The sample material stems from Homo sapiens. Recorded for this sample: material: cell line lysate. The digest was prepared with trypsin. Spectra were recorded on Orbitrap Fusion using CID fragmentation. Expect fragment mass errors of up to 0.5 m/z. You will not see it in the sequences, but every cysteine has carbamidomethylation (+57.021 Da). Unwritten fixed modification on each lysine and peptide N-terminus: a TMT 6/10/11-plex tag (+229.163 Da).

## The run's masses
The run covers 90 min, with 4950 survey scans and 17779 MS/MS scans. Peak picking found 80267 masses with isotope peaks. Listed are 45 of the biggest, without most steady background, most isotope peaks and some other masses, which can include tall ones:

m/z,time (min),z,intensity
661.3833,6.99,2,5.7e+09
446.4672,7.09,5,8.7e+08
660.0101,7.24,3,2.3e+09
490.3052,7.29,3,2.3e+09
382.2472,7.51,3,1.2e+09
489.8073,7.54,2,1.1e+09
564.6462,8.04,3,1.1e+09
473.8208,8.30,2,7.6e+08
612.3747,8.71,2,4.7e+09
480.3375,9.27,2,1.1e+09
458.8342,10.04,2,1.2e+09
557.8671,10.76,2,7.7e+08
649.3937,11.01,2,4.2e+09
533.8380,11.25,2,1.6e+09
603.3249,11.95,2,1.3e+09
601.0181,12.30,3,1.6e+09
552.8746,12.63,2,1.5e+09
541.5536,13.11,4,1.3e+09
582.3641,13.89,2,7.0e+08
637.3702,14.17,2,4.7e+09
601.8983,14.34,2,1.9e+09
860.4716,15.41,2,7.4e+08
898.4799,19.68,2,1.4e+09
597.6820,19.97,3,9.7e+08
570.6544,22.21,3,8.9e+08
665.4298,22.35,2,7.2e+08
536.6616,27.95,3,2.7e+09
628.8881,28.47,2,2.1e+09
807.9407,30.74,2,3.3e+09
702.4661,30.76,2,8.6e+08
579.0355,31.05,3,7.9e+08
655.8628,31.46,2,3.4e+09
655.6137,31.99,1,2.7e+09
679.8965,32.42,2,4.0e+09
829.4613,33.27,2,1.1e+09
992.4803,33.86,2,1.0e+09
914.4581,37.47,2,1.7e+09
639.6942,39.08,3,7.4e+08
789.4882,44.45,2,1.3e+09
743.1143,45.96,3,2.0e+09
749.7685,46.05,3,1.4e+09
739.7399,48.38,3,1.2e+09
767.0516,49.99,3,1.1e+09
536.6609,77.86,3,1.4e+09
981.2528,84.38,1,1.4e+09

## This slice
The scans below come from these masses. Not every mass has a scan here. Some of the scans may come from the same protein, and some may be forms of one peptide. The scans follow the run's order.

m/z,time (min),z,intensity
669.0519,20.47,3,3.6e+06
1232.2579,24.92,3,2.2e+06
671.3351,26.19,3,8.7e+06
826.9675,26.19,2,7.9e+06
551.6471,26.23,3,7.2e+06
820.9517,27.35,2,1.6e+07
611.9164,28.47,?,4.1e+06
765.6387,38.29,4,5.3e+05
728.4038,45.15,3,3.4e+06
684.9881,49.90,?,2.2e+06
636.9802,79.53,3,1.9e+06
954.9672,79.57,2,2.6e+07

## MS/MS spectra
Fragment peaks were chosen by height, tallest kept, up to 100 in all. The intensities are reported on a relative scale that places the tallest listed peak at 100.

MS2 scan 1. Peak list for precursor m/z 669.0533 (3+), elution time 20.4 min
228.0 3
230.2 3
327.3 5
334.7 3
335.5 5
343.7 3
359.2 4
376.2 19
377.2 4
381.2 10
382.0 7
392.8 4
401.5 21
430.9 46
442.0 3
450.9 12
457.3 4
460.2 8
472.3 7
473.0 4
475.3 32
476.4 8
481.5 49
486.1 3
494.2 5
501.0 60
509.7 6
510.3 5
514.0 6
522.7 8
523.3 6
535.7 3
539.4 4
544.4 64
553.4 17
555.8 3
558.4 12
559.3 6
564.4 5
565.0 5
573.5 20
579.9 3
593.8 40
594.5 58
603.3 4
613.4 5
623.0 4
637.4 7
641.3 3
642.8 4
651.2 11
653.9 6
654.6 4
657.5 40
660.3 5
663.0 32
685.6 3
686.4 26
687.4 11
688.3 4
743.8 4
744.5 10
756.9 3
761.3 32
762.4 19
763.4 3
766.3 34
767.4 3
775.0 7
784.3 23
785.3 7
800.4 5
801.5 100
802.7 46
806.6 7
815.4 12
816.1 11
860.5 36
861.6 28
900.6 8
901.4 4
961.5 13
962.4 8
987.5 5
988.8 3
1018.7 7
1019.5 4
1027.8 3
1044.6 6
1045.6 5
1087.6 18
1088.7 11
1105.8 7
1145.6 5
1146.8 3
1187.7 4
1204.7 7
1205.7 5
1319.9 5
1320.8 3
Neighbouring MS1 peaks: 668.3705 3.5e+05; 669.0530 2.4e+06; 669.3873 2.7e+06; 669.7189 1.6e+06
Proposed peptide: TAPYVVTGSVDQT(-18.01)VK 0.85
Protein: Platelet-activating factor acetylhydrolase IB subunit beta (PAFAH1B1, P43034)
Marked peaks:
359.2  y1-NH3
376.2  y1
377.2  y1 iso1
381.2  b5++
401.5  y5++
430.9  b6++
450.9  y6++
457.3  y2-H2O
475.3  y2
476.4  y2 iso1
481.5  b7++
501.0  b8-H2O++
509.7  b8++
522.7  y8++
544.4  b9-H2O++
553.4  b9++
558.4  y3
573.5  y9++
593.8  b10-H2O++
651.2  b11-H2O++
660.3  b11++
663.0  p-H2O+++
686.4  y4
687.4  y4 iso1
761.3  b5
762.4  b5 iso1
766.3  b13++
801.5  y5
815.4  b14++
860.5  b6
900.6  y6
901.4  y6 iso1
961.5  b7
962.4  b7 iso1
987.5  y7
1044.6  y8
1045.6  y8 iso1
1087.6  b9-H2O
1088.7  b9-H2O iso1
1145.6  y9
1146.8  y9 iso1
1204.7  b10
1205.7  b10 iso1

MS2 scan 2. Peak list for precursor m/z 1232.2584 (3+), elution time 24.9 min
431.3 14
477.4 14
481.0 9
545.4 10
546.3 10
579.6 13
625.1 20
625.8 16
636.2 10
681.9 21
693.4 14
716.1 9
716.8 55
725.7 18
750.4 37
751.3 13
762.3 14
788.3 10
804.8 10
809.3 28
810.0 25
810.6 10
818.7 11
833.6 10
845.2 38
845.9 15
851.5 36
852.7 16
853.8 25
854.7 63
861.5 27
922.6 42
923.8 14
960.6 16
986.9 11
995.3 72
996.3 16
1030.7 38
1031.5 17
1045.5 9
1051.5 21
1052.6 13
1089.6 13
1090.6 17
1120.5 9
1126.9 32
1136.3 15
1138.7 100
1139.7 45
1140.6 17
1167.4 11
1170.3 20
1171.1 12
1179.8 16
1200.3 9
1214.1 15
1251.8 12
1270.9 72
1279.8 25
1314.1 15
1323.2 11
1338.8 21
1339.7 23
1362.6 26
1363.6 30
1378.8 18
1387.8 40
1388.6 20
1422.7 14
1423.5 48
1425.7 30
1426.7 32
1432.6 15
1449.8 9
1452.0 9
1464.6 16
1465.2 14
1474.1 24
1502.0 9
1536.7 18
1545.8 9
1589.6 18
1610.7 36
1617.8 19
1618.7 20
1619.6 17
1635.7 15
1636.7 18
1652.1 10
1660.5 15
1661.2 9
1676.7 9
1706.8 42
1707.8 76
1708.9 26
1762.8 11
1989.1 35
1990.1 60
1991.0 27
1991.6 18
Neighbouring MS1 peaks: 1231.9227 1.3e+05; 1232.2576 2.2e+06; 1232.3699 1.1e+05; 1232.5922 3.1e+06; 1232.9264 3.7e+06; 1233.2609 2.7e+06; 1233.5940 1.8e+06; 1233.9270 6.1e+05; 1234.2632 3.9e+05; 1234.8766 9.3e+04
Proposed peptide: EHEHVVECISWAPESSYSSISEATGSETK 0.99
Protein: Platelet-activating factor acetylhydrolase IB subunit beta (PAFAH1B1, P43034)
Marked peaks:
431.3  b5++
477.4  y2
481.0  b6++
545.4  b7++
681.9  b9++
693.4  y4
725.7  b10++
750.4  y5
751.3  y5 iso1
762.3  b4
818.7  b11++
833.6  y6-H2O or a5
851.5  y6
852.7  y6 iso1
861.5  b5
922.6  y7
923.8  y7 iso1
960.6  b6
995.3  y17++
1030.7  y18++
1051.5  y8
1052.6  y8 iso1
1089.6  b7
1138.7  y9
1139.7  y9 iso1
1167.4  y20++
1170.3  b18-H2O++
1251.8  y10
1338.8  y11
1362.6  b9
1422.7  b23++
1425.7  y12
1426.7  y12 iso1
1449.8  b10
1502.0  b25++
1617.8  b11-H2O
1618.7  b11-H2O iso1
1635.7  b11
1636.7  b11 iso1
1660.5  b28++
1706.8  b12
1762.8  y15
1989.1  y17

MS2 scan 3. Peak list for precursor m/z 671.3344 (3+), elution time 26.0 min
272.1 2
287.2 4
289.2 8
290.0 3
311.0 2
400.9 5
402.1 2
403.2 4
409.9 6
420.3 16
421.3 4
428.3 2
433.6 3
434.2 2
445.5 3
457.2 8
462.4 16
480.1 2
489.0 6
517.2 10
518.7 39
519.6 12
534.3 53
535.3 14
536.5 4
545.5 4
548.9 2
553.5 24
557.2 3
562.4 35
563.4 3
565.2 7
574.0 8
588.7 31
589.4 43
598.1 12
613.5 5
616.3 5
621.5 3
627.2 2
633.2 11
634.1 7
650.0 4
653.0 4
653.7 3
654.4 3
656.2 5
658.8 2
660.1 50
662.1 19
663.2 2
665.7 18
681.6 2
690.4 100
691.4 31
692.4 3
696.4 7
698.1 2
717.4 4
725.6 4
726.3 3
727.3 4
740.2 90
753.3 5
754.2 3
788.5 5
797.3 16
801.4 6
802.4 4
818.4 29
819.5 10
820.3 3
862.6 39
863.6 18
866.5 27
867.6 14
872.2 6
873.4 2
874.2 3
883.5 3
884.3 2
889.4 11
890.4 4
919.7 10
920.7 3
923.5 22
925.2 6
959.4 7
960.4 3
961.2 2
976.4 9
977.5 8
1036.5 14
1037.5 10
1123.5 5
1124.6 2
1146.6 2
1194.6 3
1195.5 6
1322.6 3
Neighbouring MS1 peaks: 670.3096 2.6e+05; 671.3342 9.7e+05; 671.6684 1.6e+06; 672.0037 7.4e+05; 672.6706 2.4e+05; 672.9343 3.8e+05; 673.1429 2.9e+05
Proposed peptide: DGYMGIGLSAQGVNMNR 0.99
Protein: Ran-binding protein 9 (RANBP9, Q96S59) (or a close relative)
Marked peaks:
289.2  y2
403.2  y3-NH3
420.3  y3
421.3  y3 iso1
462.4  b7++
517.2  y4-NH3
518.7  b8++
534.3  y4
535.3  y4 iso1
553.5  b9-H2O++
562.4  b9++
574.0  y11++
598.1  b10++
616.3  y5-NH3
662.1  b11++
665.7  p-H2O+++
690.4  y6
691.4  y6 iso1
696.4  b4
740.2  b13++
753.3  b5
754.2  b5 iso1
801.4  y7-NH3
818.4  y7
819.5  y7 iso1
862.6  b15++
866.5  b6
867.6  b6 iso1
889.4  y8
890.4  y8 iso1
919.7  b16++
923.5  b7
976.4  y9
1036.5  b8
1037.5  b8 iso1
1123.5  b9
1124.6  b9 iso1
1146.6  y11
1194.6  b10
1322.6  b11

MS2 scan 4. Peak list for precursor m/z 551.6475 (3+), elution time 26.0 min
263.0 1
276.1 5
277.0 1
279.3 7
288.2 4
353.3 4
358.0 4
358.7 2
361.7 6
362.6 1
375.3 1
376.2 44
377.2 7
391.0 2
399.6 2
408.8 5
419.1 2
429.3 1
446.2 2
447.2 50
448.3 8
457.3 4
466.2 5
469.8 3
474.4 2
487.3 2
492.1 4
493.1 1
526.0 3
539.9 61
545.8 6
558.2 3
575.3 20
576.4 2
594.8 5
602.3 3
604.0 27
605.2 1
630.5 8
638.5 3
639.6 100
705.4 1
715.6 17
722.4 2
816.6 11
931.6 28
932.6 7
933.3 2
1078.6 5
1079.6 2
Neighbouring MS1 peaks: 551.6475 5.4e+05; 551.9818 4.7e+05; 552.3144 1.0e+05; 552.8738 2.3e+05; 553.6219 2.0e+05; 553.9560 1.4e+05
Proposed peptide: SGIDITDFQAK 0.99
Protein: Nuclear pore complex protein Nup153 (NUP153, P49790)
Marked peaks:
288.2  y3++
361.7  y4++
376.2  y1
377.2  y1 iso1
408.8  b6++
447.2  y2
448.3  y2 iso1
457.3  b7-H2O++
466.2  b7++
469.8  y6++
487.3  b3
539.9  b8++
545.8  p-H2O+++
575.3  y3
576.4  y3 iso1
594.8  b9-H2O++
602.3  b4
604.0  b9++
630.5  b10-H2O++
639.6  b10++
715.6  b5
722.4  y4
816.6  b6
931.6  b7
932.6  b7 iso1
1078.6  b8
1079.6  b8 iso1

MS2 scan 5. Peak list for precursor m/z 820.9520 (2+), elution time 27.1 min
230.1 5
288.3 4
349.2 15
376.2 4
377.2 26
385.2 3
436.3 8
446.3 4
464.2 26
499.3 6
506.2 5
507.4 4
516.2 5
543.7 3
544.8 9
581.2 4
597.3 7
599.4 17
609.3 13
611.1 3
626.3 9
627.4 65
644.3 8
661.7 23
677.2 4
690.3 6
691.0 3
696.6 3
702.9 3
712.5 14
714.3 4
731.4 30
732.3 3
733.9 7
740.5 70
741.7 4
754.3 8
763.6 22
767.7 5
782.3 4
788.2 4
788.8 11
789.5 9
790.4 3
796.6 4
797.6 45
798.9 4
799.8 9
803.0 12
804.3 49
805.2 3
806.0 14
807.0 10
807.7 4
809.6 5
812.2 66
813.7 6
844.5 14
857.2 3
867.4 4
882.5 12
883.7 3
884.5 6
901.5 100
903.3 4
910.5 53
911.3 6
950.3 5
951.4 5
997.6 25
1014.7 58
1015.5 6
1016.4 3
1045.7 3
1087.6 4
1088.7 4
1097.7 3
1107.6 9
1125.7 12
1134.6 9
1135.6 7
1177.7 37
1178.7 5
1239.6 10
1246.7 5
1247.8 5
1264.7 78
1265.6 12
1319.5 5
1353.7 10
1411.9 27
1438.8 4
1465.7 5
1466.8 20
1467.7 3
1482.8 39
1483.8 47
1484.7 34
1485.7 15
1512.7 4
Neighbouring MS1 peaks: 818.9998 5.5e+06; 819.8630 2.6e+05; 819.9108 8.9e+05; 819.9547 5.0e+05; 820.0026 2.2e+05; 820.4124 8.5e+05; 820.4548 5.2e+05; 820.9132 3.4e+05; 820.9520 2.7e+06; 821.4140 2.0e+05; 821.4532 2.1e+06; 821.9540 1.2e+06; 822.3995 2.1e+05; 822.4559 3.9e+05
Proposed peptide: FSYIGLSQNNLR 0.99
Protein: Ran-binding protein 9 (RANBP9, Q96S59)
Marked peaks:
288.3  y2
349.2  a1
377.2  b1
385.2  y3-NH3
436.3  a2
446.3  b2-H2O
464.2  b2
516.2  y4
599.4  a3
609.3  b3-H2O
626.3  y5-H2O
627.4  b3
644.3  y5
712.5  a4
731.4  y6
732.3  y6 iso1
740.5  b4
797.6  b5
812.2  p-H2O++
844.5  y7
882.5  a6
884.5  y8-NH3
901.5  y8
910.5  b6
997.6  b7
1014.7  y9
1015.5  y9 iso1
1107.6  b8-H2O
1125.7  b8
1177.7  y10
1178.7  y10 iso1
1239.6  b9
1246.7  y11-H2O
1247.8  y11-H2O iso1
1264.7  y11
1265.6  y11 iso1
1353.7  b10
1438.8  a11
1466.8  b11
1467.7  b11 iso1

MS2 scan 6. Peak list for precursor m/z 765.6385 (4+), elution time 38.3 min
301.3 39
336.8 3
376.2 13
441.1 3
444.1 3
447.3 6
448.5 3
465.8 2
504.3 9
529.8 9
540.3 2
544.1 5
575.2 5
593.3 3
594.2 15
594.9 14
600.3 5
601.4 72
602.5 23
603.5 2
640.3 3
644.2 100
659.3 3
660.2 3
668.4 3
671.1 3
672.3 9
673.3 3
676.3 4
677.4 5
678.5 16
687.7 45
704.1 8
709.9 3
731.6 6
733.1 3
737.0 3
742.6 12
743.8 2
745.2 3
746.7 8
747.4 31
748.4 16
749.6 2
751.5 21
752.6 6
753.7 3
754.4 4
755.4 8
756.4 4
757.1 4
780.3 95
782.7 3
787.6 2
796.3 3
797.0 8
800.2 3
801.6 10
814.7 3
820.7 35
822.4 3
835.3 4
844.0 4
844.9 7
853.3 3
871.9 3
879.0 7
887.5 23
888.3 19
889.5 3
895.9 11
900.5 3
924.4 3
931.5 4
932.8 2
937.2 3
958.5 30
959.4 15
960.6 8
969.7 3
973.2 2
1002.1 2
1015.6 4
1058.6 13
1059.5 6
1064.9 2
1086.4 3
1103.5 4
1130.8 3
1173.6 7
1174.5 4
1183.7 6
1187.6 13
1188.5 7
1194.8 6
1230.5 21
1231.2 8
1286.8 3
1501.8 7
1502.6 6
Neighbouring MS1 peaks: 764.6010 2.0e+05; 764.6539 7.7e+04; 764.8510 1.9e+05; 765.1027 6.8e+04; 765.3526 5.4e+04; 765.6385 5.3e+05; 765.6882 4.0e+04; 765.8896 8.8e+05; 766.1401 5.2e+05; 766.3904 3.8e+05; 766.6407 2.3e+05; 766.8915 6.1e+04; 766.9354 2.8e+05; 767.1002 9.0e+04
Proposed peptide: MDVTAPDVEVSQPSMEVDVEAPGAK 0.99
Protein: Protein AHNAK2 (AHNAK2, Q8IVF2)
Marked peaks:
301.3  y4++
376.2  y1
447.3  y2
504.3  y3
529.8  b8++
575.2  b3
601.4  y4
602.5  y4 iso1
644.2  b10++
672.3  y5
673.3  y5 iso1
676.3  b4
687.7  b11++ or y11++
731.6  y12++
742.6  b12-H2O++
747.4  b5
748.4  b5 iso1
751.5  b12++
780.3  y13++
801.6  y6
887.5  y15++
937.2  y16++
1015.6  y8
1058.6  b8
1059.5  b8 iso1
1187.6  b9
1188.5  b9 iso1
1230.5  b21++
1286.8  b10
1501.8  b12
1502.6  b12 iso1

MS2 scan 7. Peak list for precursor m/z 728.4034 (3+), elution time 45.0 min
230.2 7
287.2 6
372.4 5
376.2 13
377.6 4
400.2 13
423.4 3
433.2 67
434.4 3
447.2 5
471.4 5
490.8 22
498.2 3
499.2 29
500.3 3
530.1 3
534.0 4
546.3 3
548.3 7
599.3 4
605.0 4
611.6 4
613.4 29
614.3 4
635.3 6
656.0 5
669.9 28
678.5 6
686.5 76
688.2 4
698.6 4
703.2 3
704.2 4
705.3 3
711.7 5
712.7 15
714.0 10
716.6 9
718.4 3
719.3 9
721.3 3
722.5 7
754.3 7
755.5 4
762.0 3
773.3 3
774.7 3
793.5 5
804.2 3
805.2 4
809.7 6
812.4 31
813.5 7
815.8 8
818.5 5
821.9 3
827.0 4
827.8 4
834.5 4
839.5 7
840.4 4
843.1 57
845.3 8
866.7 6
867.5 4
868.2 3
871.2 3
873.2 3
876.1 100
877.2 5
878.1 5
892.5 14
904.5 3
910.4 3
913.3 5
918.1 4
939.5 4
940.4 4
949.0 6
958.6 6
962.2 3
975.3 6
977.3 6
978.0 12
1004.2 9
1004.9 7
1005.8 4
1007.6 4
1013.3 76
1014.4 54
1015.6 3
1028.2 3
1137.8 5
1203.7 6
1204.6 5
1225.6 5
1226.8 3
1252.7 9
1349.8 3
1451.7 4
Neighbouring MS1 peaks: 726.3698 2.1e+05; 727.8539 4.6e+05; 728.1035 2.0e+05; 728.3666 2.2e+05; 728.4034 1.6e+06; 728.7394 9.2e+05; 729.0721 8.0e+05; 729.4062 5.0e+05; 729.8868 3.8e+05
Proposed peptide: GLVPTDYVEILPSDGK + a sodium ion in place of a proton (+21.982 Da) (site open) 0.90
Protein: Sorting nexin-9 (SNX9, Q9Y5X1)
Marked peaks:
287.2  b1
376.2  y1
400.2  b2
433.2  y2
434.4  y2 iso1
471.4  a3
499.2  b3
500.3  b3 iso1
548.3  y3
613.4  b9++
635.3  y4
669.9  b10++
686.5  y10++
812.4  b6
813.5  b6 iso1
843.1  y13++
876.1  b14++
892.5  y14++
949.0  y15++
1225.6  b9
1226.8  b9 iso1
1451.7  b11

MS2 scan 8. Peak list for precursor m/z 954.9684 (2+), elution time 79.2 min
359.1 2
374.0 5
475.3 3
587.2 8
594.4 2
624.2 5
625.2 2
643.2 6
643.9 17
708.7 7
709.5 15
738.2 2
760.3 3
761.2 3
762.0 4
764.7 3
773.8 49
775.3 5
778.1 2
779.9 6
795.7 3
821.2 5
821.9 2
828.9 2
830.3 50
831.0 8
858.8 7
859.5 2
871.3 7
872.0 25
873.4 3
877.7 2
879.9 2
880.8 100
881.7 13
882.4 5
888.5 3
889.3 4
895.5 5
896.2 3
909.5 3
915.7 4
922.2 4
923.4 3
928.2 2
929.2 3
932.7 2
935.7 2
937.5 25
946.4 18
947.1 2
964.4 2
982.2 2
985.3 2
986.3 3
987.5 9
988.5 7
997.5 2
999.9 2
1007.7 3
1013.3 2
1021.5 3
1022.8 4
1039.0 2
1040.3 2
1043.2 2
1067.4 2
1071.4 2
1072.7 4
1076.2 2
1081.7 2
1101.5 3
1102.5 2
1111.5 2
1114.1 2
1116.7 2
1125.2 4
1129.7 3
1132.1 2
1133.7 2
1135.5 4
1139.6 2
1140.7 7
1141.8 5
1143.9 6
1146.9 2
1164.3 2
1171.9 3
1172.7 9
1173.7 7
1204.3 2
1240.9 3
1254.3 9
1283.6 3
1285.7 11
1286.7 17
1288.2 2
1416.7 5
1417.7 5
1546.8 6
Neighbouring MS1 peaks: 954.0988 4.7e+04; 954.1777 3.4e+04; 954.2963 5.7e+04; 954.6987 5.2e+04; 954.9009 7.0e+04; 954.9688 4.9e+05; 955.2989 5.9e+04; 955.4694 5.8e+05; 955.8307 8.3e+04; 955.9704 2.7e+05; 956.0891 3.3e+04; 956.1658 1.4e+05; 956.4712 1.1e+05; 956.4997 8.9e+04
Proposed peptide: NN(+0.98)SNDIVNAIMELTM 0.30 / N(+0.98)NSNDIVNAIMELTM 0.25 / NNSN(+0.98)DIVNAIMELTM 0.20
Protein: Nascent polypeptide-associated complex subunit alpha (NACA, Q13765), if the peptide is right
Marked peaks (first sequence):
475.3  y4-H2O
624.2  y5
625.2  y5 iso1
775.3  b5
888.5  b6
946.4  p-H2O++
987.5  b7
988.5  b7 iso1
1021.5  y9
1101.5  b8
1102.5  b8 iso1
1116.7  y10-H2O
1172.7  b9
1173.7  b9 iso1
1285.7  b10
1416.7  b11
1417.7  b11 iso1

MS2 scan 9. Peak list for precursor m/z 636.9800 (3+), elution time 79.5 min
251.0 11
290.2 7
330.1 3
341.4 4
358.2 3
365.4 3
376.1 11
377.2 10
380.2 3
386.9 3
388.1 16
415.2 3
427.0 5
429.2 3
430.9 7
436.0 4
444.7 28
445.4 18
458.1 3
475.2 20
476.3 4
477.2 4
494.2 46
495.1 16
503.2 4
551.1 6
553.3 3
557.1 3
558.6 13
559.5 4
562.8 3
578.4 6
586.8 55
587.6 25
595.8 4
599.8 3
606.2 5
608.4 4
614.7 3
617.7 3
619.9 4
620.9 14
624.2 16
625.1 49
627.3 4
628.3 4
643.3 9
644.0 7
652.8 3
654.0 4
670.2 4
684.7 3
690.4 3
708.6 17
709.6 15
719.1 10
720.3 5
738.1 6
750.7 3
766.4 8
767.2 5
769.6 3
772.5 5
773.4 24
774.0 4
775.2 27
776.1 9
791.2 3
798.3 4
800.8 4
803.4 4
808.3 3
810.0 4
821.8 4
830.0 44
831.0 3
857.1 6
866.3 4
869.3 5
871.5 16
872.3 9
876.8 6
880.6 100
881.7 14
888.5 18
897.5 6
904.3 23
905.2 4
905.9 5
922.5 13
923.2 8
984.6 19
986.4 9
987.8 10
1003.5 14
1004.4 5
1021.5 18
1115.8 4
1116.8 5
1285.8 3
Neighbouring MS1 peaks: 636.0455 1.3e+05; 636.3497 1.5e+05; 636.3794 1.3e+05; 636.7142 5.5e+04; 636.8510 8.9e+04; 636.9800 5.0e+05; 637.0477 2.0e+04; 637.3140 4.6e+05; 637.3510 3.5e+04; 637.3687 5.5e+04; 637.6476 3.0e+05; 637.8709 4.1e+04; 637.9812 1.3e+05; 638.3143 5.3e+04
Proposed peptide: NNSN(+0.98)DIVNAIMELTM 0.55 / NN(+0.98)SNDIVNAIMELTM 0.20 / N(+0.98)NSNDIVNAIMELTM 0.15
Protein: Nascent polypeptide-associated complex subunit alpha (NACA, Q13765)
Marked peaks (first sequence):
251.0  y2
444.7  b6++
475.2  y4-H2O
476.3  y4-H2O iso1
494.2  b7++
586.8  b9++
606.2  y5-H2O
624.2  y5
643.3  b10++ or b4-NH3
773.4  b12++
775.2  b5
776.1  b5 iso1
808.3  y7
830.0  b13++
871.5  b14-H2O++ or b6-NH3
880.6  b14++
888.5  b6
922.5  y8
1003.5  y9-H2O
1021.5  y9
1285.8  b10

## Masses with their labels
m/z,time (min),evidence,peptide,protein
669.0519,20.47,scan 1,TAPYVVTGSVDQT(-18.01)VK,PAFAH1B1
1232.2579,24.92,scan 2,EHEHVVECISWAPESSYSSISEATGSETK,PAFAH1B1
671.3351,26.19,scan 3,DGYMGIGLSAQGVNMNR,RANBP9 (or a close relative)
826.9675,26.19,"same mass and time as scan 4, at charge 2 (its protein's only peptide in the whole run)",SGIDITDFQAK,NUP153 (rests on one peptide)
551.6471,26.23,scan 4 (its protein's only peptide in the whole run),SGIDITDFQAK,NUP153 (rests on one peptide)
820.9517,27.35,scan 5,FSYIGLSQNNLR,RANBP9
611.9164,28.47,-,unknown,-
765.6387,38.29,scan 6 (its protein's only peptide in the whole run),MDVTAPDVEVSQPSMEVDVEAPGAK,AHNAK2 (rests on one peptide)
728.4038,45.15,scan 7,GLVPTDYVEILPSDGK with a sodium ion in place of a proton (+21.982 Da); the site is not settled,SNX9
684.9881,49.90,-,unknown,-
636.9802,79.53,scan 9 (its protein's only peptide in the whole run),NNSN(+0.98)DIVNAIMELTM (site uncertain),NACA (rests on one peptide)
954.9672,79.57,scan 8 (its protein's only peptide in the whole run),NN(+0.98)SNDIVNAIMELTM (only a guess),"NACA, if the peptide is right (rests on one peptide)"

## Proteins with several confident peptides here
- Scans 1 and 2: 2 peptides of Platelet-activating factor acetylhydrolase IB subunit beta (PAFAH1B1, P43034). These scans cover residues 274-302 and 391-405 of its 410 residues.
- Scans 3 and 5: 2 peptides of Ran-binding protein 9 (RANBP9, Q96S59). These scans cover residues 175-186 and 227-243 of its 729 residues. 1 of the peptides could also come from a close relative.